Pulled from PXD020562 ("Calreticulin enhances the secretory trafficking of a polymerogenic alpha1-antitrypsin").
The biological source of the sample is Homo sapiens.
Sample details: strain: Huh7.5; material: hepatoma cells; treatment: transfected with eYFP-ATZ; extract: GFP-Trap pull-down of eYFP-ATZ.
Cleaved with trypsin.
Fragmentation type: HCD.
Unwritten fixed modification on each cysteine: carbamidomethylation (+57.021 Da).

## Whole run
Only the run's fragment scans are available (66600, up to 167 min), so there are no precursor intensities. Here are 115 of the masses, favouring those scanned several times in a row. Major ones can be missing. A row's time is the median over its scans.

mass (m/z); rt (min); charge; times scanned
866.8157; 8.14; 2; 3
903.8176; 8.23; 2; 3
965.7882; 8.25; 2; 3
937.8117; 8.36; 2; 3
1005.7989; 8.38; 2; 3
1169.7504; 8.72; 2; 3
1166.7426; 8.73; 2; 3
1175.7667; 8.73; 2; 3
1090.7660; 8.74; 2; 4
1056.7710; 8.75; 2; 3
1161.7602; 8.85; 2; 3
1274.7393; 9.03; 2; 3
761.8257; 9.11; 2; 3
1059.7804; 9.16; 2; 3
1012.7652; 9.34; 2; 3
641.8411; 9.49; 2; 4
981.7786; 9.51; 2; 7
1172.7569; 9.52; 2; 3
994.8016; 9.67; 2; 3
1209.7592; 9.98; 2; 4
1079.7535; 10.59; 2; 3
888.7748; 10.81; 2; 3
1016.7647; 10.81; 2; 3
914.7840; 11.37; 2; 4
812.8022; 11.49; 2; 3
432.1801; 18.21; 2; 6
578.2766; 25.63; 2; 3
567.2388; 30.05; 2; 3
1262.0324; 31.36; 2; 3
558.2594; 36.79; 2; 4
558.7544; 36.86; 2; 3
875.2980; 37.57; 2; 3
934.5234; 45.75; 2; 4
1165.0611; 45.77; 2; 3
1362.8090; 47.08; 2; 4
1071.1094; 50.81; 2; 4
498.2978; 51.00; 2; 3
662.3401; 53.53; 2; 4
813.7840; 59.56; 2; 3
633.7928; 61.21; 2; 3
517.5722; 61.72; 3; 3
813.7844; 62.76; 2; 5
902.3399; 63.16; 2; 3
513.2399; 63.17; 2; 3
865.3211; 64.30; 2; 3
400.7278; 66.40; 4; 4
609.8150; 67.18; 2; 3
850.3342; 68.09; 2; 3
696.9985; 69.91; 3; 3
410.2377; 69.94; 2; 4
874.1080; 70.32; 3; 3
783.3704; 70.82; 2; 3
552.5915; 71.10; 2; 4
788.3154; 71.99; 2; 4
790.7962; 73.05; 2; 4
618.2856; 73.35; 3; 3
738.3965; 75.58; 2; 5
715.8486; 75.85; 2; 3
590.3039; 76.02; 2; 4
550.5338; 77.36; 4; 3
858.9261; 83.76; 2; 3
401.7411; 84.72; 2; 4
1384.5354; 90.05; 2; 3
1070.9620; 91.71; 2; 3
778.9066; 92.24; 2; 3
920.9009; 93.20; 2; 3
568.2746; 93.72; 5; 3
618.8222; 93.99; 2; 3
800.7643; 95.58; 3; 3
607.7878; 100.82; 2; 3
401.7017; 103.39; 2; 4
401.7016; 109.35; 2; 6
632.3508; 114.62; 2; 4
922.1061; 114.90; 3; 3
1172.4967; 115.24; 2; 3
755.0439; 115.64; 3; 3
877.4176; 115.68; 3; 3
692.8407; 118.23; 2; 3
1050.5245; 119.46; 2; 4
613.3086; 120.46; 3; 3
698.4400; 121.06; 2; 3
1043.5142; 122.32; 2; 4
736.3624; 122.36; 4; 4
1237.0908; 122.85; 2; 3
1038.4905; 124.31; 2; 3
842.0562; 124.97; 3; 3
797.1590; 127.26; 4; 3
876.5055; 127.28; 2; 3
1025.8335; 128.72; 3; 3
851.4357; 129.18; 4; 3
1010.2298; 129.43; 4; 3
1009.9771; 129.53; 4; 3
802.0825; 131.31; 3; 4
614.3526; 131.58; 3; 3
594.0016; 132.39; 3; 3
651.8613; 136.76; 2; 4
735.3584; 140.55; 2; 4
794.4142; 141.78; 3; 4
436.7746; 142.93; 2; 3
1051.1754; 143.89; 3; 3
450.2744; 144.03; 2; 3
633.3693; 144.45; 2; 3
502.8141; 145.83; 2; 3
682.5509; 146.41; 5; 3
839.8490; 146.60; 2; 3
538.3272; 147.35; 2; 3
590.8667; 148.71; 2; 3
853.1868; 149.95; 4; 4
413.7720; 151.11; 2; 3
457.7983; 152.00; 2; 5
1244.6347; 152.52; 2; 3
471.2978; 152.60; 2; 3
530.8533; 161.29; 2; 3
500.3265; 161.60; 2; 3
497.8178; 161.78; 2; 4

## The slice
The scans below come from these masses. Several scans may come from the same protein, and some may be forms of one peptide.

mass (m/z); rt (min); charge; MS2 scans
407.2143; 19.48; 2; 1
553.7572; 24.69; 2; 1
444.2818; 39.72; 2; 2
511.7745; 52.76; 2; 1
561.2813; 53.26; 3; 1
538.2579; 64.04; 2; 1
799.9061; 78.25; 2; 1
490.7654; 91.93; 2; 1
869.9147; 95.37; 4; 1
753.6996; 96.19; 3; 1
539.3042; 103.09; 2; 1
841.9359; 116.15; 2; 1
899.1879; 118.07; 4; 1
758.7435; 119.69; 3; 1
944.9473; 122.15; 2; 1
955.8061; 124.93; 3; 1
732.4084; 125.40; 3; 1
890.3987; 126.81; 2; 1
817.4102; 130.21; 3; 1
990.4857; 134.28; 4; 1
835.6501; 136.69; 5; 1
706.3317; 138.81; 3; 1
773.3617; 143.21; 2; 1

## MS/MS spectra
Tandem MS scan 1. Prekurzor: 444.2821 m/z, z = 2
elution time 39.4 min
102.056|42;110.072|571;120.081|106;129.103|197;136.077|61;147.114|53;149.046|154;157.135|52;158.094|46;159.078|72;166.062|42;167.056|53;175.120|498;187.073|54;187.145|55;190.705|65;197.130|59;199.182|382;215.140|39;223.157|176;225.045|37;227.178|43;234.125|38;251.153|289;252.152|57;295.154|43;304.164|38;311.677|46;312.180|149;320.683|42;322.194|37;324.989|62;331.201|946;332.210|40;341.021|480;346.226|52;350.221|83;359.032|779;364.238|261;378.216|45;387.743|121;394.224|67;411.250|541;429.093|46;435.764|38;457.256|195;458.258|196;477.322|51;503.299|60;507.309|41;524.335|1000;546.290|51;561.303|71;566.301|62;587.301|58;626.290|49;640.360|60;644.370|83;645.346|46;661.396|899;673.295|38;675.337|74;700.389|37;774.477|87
Assigned peaks:
* 110.072 = immonium H
* 158.094 = y1-17
* 175.120 = y1
* 199.182 = a2
* 223.157 = int(IH-28)
* 227.178 = b2
* 251.153 = int(IH)
* 295.154 = y2-17
* 312.180 = y2
* 331.201 = y5^2
* 346.226 = b3-18
* 350.221 = int(HLV)
* 364.238 = b3
* 387.743 = y6^2
* 394.224 = y3-17
* 411.250 = y3
* 477.322 = b4
* 507.309 = y4-17
* 524.335 = y4
* 644.370 = y5-17
* 661.396 = y5
* 774.477 = y6
Candidate: IIHLVHR
Match confidence: 0.99
Source protein: Diphosphomevalonate decarboxylase (MVD, P53602)

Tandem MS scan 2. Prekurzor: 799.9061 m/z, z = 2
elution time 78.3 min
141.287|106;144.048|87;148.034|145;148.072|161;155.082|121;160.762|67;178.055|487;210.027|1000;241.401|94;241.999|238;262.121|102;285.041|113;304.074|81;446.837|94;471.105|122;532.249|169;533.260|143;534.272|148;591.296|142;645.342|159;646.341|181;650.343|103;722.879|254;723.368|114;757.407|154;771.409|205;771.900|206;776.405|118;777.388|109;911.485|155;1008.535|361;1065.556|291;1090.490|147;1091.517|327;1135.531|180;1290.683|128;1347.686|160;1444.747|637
Assigned peaks:
* 155.082 = b2
* 534.272 = b6
* 591.296 = b7
* 722.879 = y15^2
* 757.407 = y7
* 771.409 = y16^2
* 911.485 = y9
* 1008.535 = y10
* 1065.556 = y11
* 1290.683 = y13
* 1347.686 = y14
* 1444.747 = y15
Candidate: GPPGPQGPPGPPGPSFR
Match confidence: 0.99
Source protein: Collagen alpha-1(XVIII) chain (COL18A1, P39060)

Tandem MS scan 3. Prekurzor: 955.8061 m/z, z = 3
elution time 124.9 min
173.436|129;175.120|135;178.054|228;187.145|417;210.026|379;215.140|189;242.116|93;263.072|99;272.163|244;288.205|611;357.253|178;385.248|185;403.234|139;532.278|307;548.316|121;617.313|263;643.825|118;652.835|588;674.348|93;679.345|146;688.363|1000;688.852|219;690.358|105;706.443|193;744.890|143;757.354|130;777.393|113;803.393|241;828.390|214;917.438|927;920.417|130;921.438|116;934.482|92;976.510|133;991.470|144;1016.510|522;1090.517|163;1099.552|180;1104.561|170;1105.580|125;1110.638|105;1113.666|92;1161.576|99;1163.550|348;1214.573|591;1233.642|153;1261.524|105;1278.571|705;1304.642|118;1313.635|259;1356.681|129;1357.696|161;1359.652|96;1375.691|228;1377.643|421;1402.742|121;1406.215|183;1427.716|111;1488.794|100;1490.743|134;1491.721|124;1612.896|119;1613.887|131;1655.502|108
Assigned peaks:
* 175.120 = y1
* 187.145 = a2
* 215.140 = b2
* 263.072 = int(DM(ox))
* 272.163 = b3
* 288.205 = y2
* 357.253 = a4
* 385.248 = b4
* 403.234 = y3
* 532.278 = y4
* 548.316 = b5
* 617.313 = b11^2
* 643.825 = b12-18^2
* 652.835 = b12^2
* 679.345 = b13-18^2
* 688.363 = y6
* 744.890 = b14^2
* 803.393 = y7
* 917.438 = y8
* 934.482 = precursor-64^3
* 976.510 = b9
* 1016.510 = y9
* 1099.552 = y10-64
* 1104.561 = b10
* 1163.550 = y10
* 1214.573 = y11-64
* 1261.524 = y11-17
* 1278.571 = y11
* 1304.642 = b12
* 1313.635 = y12-64
* 1357.696 = b13-18
* 1359.652 = y12-18
* 1375.691 = b13
* 1377.643 = y12
* 1488.794 = b14
* 1490.743 = y13
Candidate: TLGLYGKDQQEAALVDM(ox)VNDGVEDLR
Match confidence: 0.99
Source protein: Glutathione S-transferase P (GSTP1, P09211)

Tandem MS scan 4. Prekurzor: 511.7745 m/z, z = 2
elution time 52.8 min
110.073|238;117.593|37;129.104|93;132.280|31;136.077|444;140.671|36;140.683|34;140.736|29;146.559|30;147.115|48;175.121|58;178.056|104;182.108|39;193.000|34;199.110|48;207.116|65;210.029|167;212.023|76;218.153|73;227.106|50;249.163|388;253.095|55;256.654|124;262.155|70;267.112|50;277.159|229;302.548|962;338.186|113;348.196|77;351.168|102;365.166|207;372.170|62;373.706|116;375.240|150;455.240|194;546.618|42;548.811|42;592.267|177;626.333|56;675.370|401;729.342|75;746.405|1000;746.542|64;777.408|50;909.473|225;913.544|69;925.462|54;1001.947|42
Assigned peaks:
* 110.073 = immonium H
* 136.077 = immonium Y
* 175.121 = y1
* 249.163 = a2
* 256.654 = y4^2
* 262.155 = y2
* 277.159 = b2
* 338.186 = y5^2
* 348.196 = b3
* 372.170 = int(AYH)
* 373.706 = y6^2
* 375.240 = y3
* 455.240 = y7^2
* 675.370 = y5
* 746.405 = y6
* 909.473 = y7
Candidate: LYAYHLSR
Match confidence: 0.99
Source protein: Dipeptidyl peptidase 3 (DPP3, Q9NY33)

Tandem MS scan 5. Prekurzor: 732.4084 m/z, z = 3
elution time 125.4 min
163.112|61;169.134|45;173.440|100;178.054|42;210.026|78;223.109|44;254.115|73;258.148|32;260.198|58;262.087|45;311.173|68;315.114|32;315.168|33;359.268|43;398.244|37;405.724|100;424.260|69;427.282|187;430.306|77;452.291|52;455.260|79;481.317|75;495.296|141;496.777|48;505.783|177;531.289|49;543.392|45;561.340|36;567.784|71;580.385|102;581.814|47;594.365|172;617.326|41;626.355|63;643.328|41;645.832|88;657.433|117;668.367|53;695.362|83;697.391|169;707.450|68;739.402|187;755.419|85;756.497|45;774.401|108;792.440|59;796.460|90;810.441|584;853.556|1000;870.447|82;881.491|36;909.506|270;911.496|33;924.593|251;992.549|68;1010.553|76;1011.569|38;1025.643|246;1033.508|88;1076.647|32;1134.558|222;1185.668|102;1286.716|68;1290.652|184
Assigned peaks:
* 258.148 = int(EK)
* 260.198 = y2
* 262.087 = int(TC)
* 311.173 = int(PVN)
* 359.268 = y3
* 398.244 = int(VNIA)
* 405.724 = b8^2
* 424.260 = int(PVNI)
* 427.282 = y8^2
* 430.306 = y4
* 452.291 = int(PLAAV)
* 455.260 = b9^2
* 495.296 = int(PVNIA)
* 496.777 = b10-18^2
* 505.783 = b10^2
* 543.392 = y5
* 594.365 = int(PVNIAV)
* 657.433 = y6
* 668.367 = b6
* 739.402 = b7
* 756.497 = y7
* 792.440 = b8-18
* 810.441 = b8
* 853.556 = y8
* 909.506 = b9
* 924.593 = y9
* 992.549 = b10-18
* 1010.553 = b10
* 1025.643 = y10
* 1185.668 = y11
* 1286.716 = y12
Candidate: (ac)-ASEKPLAAVTCTAPVNIAVIK
Match confidence: 0.99
Source protein: Diphosphomevalonate decarboxylase (MVD, P53602)

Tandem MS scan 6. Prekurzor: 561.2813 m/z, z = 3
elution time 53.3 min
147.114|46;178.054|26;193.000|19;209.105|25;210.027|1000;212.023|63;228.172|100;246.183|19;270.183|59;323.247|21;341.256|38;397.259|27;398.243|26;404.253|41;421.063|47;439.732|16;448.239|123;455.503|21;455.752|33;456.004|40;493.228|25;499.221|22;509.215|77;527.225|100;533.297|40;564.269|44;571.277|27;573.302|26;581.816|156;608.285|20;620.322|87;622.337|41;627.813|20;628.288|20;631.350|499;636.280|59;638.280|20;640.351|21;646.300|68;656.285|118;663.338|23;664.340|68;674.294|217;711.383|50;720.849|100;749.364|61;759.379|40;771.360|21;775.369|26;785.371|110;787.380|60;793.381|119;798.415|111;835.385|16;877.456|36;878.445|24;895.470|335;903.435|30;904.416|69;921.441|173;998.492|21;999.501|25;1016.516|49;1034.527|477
Assigned peaks:
* 147.114 = y1
* 209.105 = b2
* 397.259 = y3
* 448.239 = y8^2
* 499.221 = int(PSANE)
* 509.215 = b6-18
* 527.225 = b6
* 622.337 = y5-18
* 636.280 = int(PSANEH)
* 640.351 = y5
* 646.300 = a7
* 656.285 = b7-18
* 674.294 = b7
* 711.383 = y6
* 759.379 = a8
* 787.380 = b8
* 798.415 = y7
* 877.456 = y8-18
* 878.445 = y8-17
* 895.470 = y8
Candidate: HASSGSFLPSANEHLK
Match confidence: 0.99
Source protein: Glutaredoxin-3 (GLRX3, O76003)

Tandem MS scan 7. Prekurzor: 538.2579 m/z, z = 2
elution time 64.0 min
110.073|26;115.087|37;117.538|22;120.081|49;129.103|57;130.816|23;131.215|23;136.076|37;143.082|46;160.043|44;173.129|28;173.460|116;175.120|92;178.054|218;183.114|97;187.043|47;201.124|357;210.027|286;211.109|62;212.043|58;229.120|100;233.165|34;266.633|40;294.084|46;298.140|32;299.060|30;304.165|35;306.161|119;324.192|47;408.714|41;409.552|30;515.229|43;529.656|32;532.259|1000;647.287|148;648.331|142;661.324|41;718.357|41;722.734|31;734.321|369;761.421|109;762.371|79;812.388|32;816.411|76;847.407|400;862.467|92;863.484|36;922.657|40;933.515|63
Assigned peaks:
* 175.120 = y1
* 201.124 = a2
* 211.109 = b2-18
* 229.120 = b2
* 266.633 = y4^2
* 306.161 = y2
* 324.192 = b3-18
* 515.229 = y4-17
* 532.259 = y4
* 647.287 = y5
* 734.321 = y6
* 847.407 = y7
Candidate: EVLSDPEMR
Match confidence: 0.99
Source protein: DnaJ homolog subfamily C member 3 (DNAJC3, Q13217)

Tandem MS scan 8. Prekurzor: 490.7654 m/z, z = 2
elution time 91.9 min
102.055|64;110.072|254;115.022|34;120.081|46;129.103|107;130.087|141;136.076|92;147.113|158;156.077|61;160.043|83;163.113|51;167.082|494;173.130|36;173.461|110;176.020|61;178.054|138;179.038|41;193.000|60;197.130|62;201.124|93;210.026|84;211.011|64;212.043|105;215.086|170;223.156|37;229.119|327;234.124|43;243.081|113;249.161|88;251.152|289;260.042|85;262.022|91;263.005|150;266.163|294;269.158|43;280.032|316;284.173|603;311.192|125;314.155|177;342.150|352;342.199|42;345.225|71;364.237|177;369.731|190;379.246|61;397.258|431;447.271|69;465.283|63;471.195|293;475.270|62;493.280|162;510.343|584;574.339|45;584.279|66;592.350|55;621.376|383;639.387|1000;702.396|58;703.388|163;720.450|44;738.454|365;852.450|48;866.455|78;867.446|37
Assigned peaks:
* 102.055 = immonium E
* 110.072 = immonium H
* 129.103 = y1-18
* 130.087 = y1-17
* 147.113 = y1
* 201.124 = int(VE-28)
* 215.086 = a2
* 223.156 = int(LH-28)
* 229.119 = int(VE)
* 243.081 = b2
* 251.152 = int(LH)
* 266.163 = y2-18
* 284.173 = y2
* 311.192 = y5-18^2
* 314.155 = a3
* 342.150 = b3
* 364.237 = int(ILH)
* 369.731 = y6^2
* 379.246 = y3-18
* 397.258 = y3
* 471.195 = b4
* 493.280 = int(EILH)
* 510.343 = y4
* 584.279 = b5
* 621.376 = y5-18
* 639.387 = y5
* 720.450 = y6-18
* 738.454 = y6
Candidate: (pyro)-QMVEILHK
Match confidence: 0.99
Source protein: Glutaredoxin-3 (GLRX3, O76003)

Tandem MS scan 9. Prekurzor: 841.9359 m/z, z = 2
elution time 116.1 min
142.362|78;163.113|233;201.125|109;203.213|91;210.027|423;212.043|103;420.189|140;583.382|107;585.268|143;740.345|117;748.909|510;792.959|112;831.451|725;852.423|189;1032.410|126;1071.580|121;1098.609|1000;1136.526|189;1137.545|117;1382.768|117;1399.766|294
Assigned peaks:
* 420.189 = b5-18
* 585.268 = b6
* 748.909 = y16^2
* 831.451 = y9
* 852.423 = b9
* 1098.609 = y12
* 1399.766 = y15
Candidate: EGPPGFPGLPGPPGPPGR
Match confidence: 0.60
Source protein: Collagen alpha-1(XVIII) chain (COL18A1, P39060), if the peptide is right

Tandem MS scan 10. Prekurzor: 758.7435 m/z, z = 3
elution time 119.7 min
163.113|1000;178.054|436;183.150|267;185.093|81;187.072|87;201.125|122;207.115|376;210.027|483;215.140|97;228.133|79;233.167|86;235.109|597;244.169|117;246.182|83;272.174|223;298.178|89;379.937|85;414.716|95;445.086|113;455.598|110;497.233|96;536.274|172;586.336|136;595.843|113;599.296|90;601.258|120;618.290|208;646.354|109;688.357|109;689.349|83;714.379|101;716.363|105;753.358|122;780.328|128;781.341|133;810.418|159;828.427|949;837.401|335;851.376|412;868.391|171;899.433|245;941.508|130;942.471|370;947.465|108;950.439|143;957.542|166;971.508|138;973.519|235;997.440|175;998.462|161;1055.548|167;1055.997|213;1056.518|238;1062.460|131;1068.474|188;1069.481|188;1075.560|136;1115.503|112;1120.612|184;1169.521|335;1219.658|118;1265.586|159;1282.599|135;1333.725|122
Assigned peaks:
* 414.716 = y8^2
* 601.258 = y6-17
* 618.290 = y6
* 828.427 = y8
* 941.508 = y9
* 957.542 = b9
* 1055.548 = y10
* 1120.612 = b10
* 1333.725 = b12
Candidate: LKAFLASPEYVNLPINGN(deam)GKQ
Match confidence: 0.50
Other contenders: LKAFLASPEYVNLPIN(deam)GNGKQ, probability 0.30; LKAFLASPEYVNLPINGNGKQ(deam), probability 0.10
Too few site-determining ions to place the modification firmly.
Source protein: Glutathione S-transferase P (GSTP1, P09211)

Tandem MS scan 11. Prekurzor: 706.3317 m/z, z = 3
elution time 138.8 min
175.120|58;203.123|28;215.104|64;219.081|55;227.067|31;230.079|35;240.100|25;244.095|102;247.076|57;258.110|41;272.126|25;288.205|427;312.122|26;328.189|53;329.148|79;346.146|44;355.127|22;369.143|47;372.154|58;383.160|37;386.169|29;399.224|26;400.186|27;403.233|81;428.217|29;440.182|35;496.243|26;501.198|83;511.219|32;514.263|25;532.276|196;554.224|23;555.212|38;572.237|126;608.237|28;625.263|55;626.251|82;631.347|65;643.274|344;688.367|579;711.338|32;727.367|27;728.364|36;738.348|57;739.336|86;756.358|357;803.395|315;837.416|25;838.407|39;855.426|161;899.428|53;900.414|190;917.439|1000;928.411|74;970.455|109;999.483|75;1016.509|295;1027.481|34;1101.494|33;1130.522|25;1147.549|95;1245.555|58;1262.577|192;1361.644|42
Relative to scan 3, the neutral mass is about 748.42 Da lighter. Recurring here: scan 3's y1, y2, y3, y4, y6, y7, y8 and y9.
Assigned peaks:
* 175.120 = y1
* 215.104 = int(VD)
* 219.081 = int(DM-28)
* 227.067 = b2-17
* 230.079 = int(ND)
* 240.100 = int(QE-18)
* 244.095 = b2
* 247.076 = int(DM)
* 258.110 = int(QE)
* 272.126 = int(EAA)
* 288.205 = y2
* 328.189 = int(LVD)
* 329.148 = int(QEA)
* 346.146 = int(VDM)
* 355.127 = b3-17
* 372.154 = b3
* 386.169 = int(QQE)
* 399.224 = int(ALVD)
* 400.186 = int(QEAA)
* 403.233 = y3
* 501.198 = b4
* 514.263 = y4-18
* 532.276 = y4
* 554.224 = b5-18
* 555.212 = b5-17
* 572.237 = b5
* 625.263 = b6-18
* 626.251 = b6-17
* 631.347 = y5
* 643.274 = b6
* 688.367 = y6
* 728.364 = a7
* 738.348 = b7-18
* 739.336 = b7-17
* 756.358 = b7
* 803.395 = y7
* 837.416 = b8-18
* 838.407 = b8-17
* 855.426 = b8
* 899.428 = y8-18
* 900.414 = y8-17
* 917.439 = y8
* 970.455 = b9
* 999.483 = y9-17
* 1016.509 = y9
* 1101.494 = b10
* 1130.522 = y10-17
* 1147.549 = y10
* 1245.555 = y11-17
* 1262.577 = y11
* 1361.644 = y12
Candidate: DQQEAALVDMVNDGVEDLR
Match confidence: 0.99
Source protein: Glutathione S-transferase P (GSTP1, P09211)

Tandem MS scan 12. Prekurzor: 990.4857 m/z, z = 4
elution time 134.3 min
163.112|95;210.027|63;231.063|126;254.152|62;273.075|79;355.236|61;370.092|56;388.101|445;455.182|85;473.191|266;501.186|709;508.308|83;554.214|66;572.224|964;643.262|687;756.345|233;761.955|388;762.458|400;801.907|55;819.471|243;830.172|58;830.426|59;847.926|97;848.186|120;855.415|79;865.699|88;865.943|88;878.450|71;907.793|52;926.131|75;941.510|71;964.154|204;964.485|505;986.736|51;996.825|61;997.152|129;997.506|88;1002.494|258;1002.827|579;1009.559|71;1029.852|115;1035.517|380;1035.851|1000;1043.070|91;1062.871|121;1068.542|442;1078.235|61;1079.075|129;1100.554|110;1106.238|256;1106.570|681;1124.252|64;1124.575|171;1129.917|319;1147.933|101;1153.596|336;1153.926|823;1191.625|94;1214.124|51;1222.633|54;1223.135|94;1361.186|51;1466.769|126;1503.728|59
Assigned peaks:
* 231.063 = int(DD)
* 273.075 = b2
* 355.236 = int(AALV)
* 370.092 = b3-18
* 388.101 = b3
* 473.191 = a4
* 501.186 = b4
* 508.308 = y14^3
* 554.214 = b5-18
* 572.224 = b5
* 643.262 = b6
* 756.345 = b7
* 761.955 = y14^2
* 762.458 = y14^2 13C
* 819.471 = y15^2
* 855.415 = b8
* 926.131 = y27^3
* 964.154 = y28^3
* 964.485 = y28^3 13C
* 1002.494 = y29^3
* 1002.827 = y29^3 13C
* 1035.517 = y30^3
* 1035.851 = y30^3 13C
* 1043.070 = y20^2
* 1068.542 = y31^3
* 1106.238 = y32^3
* 1106.570 = y32^3 13C
* 1129.917 = y33^3
* 1153.596 = y34^3
* 1153.926 = y34^3 13C
* 1214.124 = y23-17^2
* 1222.633 = y23^2
* 1223.135 = y23^2 13C
Candidate: (ac)-DDDIAALVVDNGSGMCKAGFAGDDAPRAVFPSIVGRPR
Match confidence: 0.90
Source protein: Actin, cytoplasmic 1 (ACTB, P60709)

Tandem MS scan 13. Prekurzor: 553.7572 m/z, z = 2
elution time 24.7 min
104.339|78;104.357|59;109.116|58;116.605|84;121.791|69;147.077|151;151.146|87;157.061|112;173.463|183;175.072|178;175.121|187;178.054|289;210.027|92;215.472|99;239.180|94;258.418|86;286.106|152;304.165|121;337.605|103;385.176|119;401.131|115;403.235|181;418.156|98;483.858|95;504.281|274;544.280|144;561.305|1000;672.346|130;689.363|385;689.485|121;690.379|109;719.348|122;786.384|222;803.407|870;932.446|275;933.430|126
Assigned peaks:
* 147.077 = a2
* 157.061 = b2-18
* 175.072 = b2
* 175.121 = y1
* 286.106 = b3-18
* 304.165 = y2
* 401.131 = b4-17
* 403.235 = y3
* 418.156 = b4
* 504.281 = y4
* 544.280 = y5-17
* 561.305 = y5
* 672.346 = y6-17
* 689.363 = y6
* 786.384 = y7-17
* 803.407 = y7
* 932.446 = y8
Candidate: SSENQGTVER
Match confidence: 0.99
Source protein: Protein PRRC2B (PRRC2B, Q5JSZ5)

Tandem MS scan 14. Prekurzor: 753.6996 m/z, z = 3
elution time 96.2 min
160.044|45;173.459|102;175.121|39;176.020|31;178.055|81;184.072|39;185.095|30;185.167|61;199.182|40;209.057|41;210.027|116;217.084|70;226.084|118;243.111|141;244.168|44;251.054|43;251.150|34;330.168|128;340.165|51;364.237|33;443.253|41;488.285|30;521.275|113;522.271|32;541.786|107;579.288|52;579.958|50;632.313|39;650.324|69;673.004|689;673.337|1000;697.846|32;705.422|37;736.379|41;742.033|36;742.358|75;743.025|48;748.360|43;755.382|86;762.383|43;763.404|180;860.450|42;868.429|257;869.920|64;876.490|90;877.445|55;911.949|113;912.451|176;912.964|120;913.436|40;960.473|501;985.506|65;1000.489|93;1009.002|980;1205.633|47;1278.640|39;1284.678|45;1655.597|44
Assigned peaks:
* 175.121 = y1
* 185.095 = int(PS)
* 226.084 = b2-17
* 243.111 = b2
* 340.165 = b3
* 632.313 = y11^2
* 673.004 = y18^3
* 673.337 = y12-17^2
* 755.382 = y13^2
* 868.429 = b16^2
* 911.949 = b17^2
* 912.451 = b17^2 13C
* 960.473 = y17^2
* 1000.489 = y18-17^2
* 1009.002 = y18^2
Candidate: NQPPSPEFVARPVGVCSMMR
Match confidence: 0.90
Source protein: Guanidino acid hydrolase, mitochondrial (AGMAT, Q9BSE5)

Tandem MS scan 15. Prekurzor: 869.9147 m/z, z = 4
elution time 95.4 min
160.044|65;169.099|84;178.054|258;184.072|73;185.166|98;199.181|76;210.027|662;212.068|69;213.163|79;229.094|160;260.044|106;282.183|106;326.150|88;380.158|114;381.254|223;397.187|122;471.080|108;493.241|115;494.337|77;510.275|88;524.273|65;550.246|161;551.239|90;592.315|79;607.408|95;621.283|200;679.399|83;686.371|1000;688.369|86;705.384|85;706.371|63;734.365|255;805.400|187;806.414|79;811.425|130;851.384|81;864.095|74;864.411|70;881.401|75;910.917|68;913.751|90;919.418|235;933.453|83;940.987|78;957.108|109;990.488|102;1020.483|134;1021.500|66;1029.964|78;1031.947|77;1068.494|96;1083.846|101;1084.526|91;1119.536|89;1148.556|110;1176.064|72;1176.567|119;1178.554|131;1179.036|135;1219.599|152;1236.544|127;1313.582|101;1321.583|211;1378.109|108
Assigned peaks:
* 212.068 = b2-17
* 229.094 = b2
* 282.183 = int(PAI)
* 326.150 = b3
* 380.158 = b4-17
* 381.254 = int(PAIV)
* 397.187 = b4
* 493.241 = b5-17
* 494.337 = int(PAIVI)
* 510.275 = b5
* 550.246 = y4
* 592.315 = b6-17
* 621.283 = y5
* 705.384 = b7-17
* 734.365 = y6
* 805.400 = y7
* 881.401 = y24^3
* 933.453 = y8
* 1020.483 = y9
* 1148.556 = y11
* 1178.554 = y21^2
* 1321.583 = y24^2
* 1378.109 = y25^2
Candidate: NNPAIVIIGNN(deam)GQIHYDHQNDGASQALASCQR
Match confidence: 0.50
Other contenders: NNPAIVIIGNNGQIHYDHQN(deam)DGASQALASCQR, probability 0.20; NNPAIVIIGN(deam)NGQIHYDHQNDGASQALASCQR, probability 0.10; NNPAIVIIGNNGQIHYDHQ(deam)NDGASQALASCQR, probability 0.05
Too few site-determining ions to place the modification firmly.
Source protein: Protein ERGIC-53 (LMAN1, P49257), if the peptide is right

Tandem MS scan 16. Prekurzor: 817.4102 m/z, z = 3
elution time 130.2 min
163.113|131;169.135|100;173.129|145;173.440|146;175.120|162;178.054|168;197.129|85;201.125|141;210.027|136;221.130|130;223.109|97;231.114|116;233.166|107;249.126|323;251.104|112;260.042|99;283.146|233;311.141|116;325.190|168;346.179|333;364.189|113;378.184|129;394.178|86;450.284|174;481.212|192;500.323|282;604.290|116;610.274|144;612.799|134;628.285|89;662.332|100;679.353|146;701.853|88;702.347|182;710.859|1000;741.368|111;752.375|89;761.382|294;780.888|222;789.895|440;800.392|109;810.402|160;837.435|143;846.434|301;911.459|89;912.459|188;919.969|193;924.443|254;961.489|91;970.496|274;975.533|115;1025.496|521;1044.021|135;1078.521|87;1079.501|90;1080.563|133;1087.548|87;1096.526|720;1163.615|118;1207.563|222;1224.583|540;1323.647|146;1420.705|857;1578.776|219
Assigned peaks:
* 169.135 = int(PV-28)
* 173.129 = a2
* 175.120 = y1
* 197.129 = int(PV)
* 201.125 = b2
* 221.130 = int(FT-28)
* 223.109 = int(SY-28)
* 231.114 = int(FT-18)
* 249.126 = int(FT)
* 251.104 = int(SY)
* 283.146 = int(YF-28)
* 311.141 = int(YF)
* 325.190 = int(PVQ)
* 346.179 = b3-18
* 364.189 = b3
* 450.284 = y3
* 604.290 = y10-17^2
* 612.799 = y10^2
* 662.332 = y11^2
* 679.353 = y5
* 701.853 = y12-18^2
* 702.347 = y12-17^2
* 710.859 = y12^2
* 741.368 = b6-18
* 752.375 = y13-18^2
* 761.382 = y13^2
* 780.888 = y14-18^2
* 789.895 = y14^2
* 810.402 = y6
* 837.435 = y15-18^2
* 846.434 = y15^2
* 911.459 = b8-18
* 919.969 = y16^2
* 924.443 = y7
* 961.489 = y17-18^2
* 970.496 = y17^2
* 1025.496 = y8
* 1044.021 = y18^2
* 1078.521 = y9-18
* 1079.501 = y9-17
* 1096.526 = y9
* 1207.563 = y10-17
* 1224.583 = y10
* 1323.647 = y11
* 1420.705 = y12
* 1578.776 = y14
Candidate: ISYFTFIGTPVQATNMNDFKR
Match confidence: 0.99
Source protein: Thioredoxin-like protein 1 (TXNL1, O43396)

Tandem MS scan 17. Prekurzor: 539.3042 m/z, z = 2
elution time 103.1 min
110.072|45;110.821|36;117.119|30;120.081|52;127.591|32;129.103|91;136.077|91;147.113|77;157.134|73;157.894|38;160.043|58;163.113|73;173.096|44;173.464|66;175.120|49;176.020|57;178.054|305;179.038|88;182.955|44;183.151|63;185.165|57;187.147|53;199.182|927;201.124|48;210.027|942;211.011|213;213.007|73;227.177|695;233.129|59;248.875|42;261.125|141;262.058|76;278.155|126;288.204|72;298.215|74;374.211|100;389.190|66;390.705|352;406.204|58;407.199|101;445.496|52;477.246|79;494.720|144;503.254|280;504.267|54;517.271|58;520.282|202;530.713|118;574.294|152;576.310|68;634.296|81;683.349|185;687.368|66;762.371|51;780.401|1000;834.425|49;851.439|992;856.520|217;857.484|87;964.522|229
Assigned peaks:
* 129.103 = y1-18
* 136.077 = immonium Y
* 147.113 = y1
* 199.182 = a2
* 227.177 = b2
* 261.125 = y2-17
* 278.155 = y2
* 298.215 = b3
* 374.211 = int(PYL)
* 389.190 = y3-18
* 390.705 = y6^2
* 407.199 = y3
* 503.254 = y4-17
* 520.282 = y4
* 634.296 = int(PYLEM)
* 683.349 = y5
* 780.401 = y6
* 851.439 = y7
* 964.522 = y8
Candidate: ILAPYLEMK
Match confidence: 0.99
Source protein: THO complex subunit 1 (THOC1, Q96FV9)

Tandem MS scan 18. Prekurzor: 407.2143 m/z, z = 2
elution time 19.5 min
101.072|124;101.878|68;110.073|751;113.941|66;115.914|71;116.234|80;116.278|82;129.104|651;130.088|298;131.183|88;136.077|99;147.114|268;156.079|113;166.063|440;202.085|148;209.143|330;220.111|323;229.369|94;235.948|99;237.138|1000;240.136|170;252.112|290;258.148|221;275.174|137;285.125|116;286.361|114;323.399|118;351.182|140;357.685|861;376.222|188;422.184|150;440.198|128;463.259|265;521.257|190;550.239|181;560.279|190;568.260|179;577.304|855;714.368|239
Assigned peaks:
* 101.072 = immonium Q
* 110.073 = immonium H
* 129.104 = y1-18
* 130.088 = y1-17
* 147.114 = y1
* 202.085 = int(NS)
* 209.143 = a2
* 237.138 = b2
* 252.112 = int(HN)
* 258.148 = y2-17
* 275.174 = y2
* 351.182 = b3
* 357.685 = y6^2
* 376.222 = y3
* 463.259 = y4
* 521.257 = b5-18
* 560.279 = y5-17
* 577.304 = y5
* 714.368 = y6
Candidate: VHNSTQK
Match confidence: 0.99
Source protein: Ubiquitin-conjugating enzyme E2 T (UBE2T, Q9NPD8)

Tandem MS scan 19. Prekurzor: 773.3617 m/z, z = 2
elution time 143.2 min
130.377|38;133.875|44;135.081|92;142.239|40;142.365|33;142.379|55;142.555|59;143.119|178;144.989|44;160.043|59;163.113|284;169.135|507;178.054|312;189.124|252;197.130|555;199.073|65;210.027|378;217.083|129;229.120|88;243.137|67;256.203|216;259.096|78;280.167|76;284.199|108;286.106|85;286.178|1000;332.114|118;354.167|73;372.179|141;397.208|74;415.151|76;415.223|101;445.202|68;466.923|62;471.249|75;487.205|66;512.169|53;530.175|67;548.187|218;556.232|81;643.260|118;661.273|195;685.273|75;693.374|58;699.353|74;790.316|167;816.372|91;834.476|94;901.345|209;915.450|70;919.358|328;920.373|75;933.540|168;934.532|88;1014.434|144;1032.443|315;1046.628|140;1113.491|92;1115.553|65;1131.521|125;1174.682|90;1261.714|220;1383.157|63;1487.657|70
Assigned peaks:
* 169.135 = int(PV-28)
* 189.124 = y2
* 197.130 = int(PV)
* 199.073 = b2-18
* 217.083 = b2
* 229.120 = int(DI)
* 243.137 = int(IE)
* 259.096 = int(EE)
* 286.106 = b3-18
* 286.178 = y3
* 354.167 = int(IEE-18)
* 372.179 = int(IEE)
* 397.208 = y4-18
* 415.151 = b4-18
* 415.223 = y4
* 471.249 = int(EELV)
* 487.205 = int(EDIE)
* 530.175 = b5-18
* 548.187 = b5
* 643.260 = b6-18
* 661.273 = b6
* 790.316 = b7
* 901.345 = b8-18
* 919.358 = b8
* 1014.434 = b9-18
* 1032.443 = b9
* 1131.521 = b10
Candidate: DTSEDIEELVEPVA
Match confidence: 0.99
Source protein: 26S proteasome non-ATPase regulatory subunit 1 (PSMD1, Q99460)

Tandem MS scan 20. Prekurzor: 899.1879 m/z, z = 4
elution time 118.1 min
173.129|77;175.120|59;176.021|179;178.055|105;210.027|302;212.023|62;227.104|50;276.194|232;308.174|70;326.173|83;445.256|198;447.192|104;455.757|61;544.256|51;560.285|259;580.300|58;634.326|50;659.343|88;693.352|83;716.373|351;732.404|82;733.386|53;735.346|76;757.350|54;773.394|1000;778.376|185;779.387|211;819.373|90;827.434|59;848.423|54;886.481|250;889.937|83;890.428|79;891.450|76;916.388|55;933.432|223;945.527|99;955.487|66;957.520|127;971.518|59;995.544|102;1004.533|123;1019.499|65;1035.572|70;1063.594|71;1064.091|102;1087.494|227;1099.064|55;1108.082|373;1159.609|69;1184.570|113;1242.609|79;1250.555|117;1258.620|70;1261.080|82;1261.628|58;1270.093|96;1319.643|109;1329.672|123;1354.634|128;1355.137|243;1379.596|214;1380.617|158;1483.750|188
Assigned peaks: -
Candidate: unassigned

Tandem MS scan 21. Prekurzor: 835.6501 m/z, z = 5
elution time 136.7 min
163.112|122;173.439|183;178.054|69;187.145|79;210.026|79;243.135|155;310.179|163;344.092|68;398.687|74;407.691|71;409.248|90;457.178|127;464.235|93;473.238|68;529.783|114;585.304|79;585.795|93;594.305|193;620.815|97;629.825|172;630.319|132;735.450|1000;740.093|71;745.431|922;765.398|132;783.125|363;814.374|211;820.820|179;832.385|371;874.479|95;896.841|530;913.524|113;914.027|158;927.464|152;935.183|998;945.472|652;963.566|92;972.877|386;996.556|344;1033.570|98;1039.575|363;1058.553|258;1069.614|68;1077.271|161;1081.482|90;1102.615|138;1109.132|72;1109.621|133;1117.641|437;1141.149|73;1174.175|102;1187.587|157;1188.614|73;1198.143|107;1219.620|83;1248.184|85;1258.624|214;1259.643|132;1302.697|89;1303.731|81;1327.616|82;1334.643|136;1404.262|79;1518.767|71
Assigned peaks: -
Candidate: none found

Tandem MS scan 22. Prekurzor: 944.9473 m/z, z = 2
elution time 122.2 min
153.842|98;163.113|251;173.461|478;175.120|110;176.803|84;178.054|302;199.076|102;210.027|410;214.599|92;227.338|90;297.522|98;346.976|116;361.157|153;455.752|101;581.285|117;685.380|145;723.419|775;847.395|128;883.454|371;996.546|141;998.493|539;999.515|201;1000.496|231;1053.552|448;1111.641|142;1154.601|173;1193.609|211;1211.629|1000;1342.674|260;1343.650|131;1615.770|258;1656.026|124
Assigned peaks:
* 175.120 = y1
* 361.157 = b3
* 723.419 = y7
* 883.454 = y8
* 996.546 = y9
* 1053.552 = y10
* 1154.601 = y11
* 1193.609 = y12-18
* 1211.629 = y12
* 1342.674 = y13
* 1615.770 = y15
Candidate: ICSWMGTGLCPGPLSPR
Match confidence: 0.99
Source protein: ATPase family AAA domain-containing protein 3B (ATAD3B, Q5T9A4)

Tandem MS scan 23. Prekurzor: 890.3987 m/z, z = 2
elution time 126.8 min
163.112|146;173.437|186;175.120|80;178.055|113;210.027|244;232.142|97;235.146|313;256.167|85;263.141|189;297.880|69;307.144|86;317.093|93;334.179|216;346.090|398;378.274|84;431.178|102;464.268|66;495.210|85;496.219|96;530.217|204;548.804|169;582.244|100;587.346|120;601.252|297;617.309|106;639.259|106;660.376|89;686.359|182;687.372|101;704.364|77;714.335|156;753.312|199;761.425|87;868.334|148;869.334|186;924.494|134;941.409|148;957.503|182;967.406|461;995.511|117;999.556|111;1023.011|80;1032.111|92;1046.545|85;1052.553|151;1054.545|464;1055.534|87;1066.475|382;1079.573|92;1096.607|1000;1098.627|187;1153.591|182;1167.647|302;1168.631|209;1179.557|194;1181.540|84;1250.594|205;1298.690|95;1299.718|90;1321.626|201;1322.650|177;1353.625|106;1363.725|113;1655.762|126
Assigned peaks:
* 256.167 = int(IAA)
* 307.144 = y2
* 346.090 = b3
* 495.210 = y4
* 530.217 = b5
* 582.244 = y5
* 601.252 = b6
* 639.259 = y6
* 714.335 = b7
* 753.312 = y7
* 868.334 = y8
* 967.406 = y9
* 1066.475 = y10
* 1179.557 = y11
* 1181.540 = b12-17
* 1250.594 = y12
* 1321.626 = y13
Candidate: DDDIAALVVDNGSGMCK
Match confidence: 0.99
Source protein: Actin, cytoplasmic 1 (ACTB, P60709)

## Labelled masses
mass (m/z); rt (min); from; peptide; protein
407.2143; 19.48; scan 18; VHNSTQK; UBE2T
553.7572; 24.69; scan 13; SSENQGTVER; PRRC2B
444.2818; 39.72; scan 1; IIHLVHR; MVD
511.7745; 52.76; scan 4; LYAYHLSR; DPP3
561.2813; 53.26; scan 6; HASSGSFLPSANEHLK; GLRX3
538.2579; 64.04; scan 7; EVLSDPEMR; DNAJC3
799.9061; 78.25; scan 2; GPPGPQGPPGPPGPSFR; COL18A1
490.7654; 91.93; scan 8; (pyro)-QMVEILHK; GLRX3
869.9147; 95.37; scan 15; NNPAIVIIGNN(deam)GQIHYDHQNDGASQALASCQR (only a guess); LMAN1, if the peptide is right
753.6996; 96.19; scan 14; NQPPSPEFVARPVGVCSMMR; AGMAT
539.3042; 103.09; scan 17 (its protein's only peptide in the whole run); ILAPYLEMK; THOC1 (rests on one peptide)
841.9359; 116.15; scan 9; EGPPGFPGLPGPPGPPGR (uncertain); COL18A1, if the peptide is right
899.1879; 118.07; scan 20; unassigned; -
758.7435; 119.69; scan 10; LKAFLASPEYVNLPINGN(deam)GKQ (site uncertain); GSTP1
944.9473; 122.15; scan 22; ICSWMGTGLCPGPLSPR; ATAD3B
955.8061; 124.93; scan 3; TLGLYGKDQQEAALVDM(ox)VNDGVEDLR; GSTP1
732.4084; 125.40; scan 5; (ac)-ASEKPLAAVTCTAPVNIAVIK; MVD
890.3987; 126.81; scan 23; DDDIAALVVDNGSGMCK; ACTB
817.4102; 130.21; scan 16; ISYFTFIGTPVQATNMNDFKR; TXNL1
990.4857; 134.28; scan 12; (ac)-DDDIAALVVDNGSGMCKAGFAGDDAPRAVFPSIVGRPR; ACTB
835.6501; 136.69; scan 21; unassigned; -
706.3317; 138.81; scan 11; DQQEAALVDMVNDGVEDLR; GSTP1
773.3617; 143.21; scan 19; DTSEDIEELVEPVA; PSMD1

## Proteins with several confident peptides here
- Scans 1 and 5: 2 peptides of Diphosphomevalonate decarboxylase (MVD, P53602). These scans cover residues 2-22 and 284-290 of its 400 residues.
- Scans 3, 10 and 11: 3 peptides of Glutathione S-transferase P (GSTP1, P09211). These scans cover residues 76-101 and 190-210 of its 210 residues.
- Scans 6 and 8: 2 peptides of Glutaredoxin-3 (GLRX3, O76003). These scans cover residues 115-130 and 164-171 of its 335 residues.
- Scans 12 and 23: 2 peptides of Actin, cytoplasmic 1 (ACTB, P60709). These scans cover residues 2-39 of its 375 residues.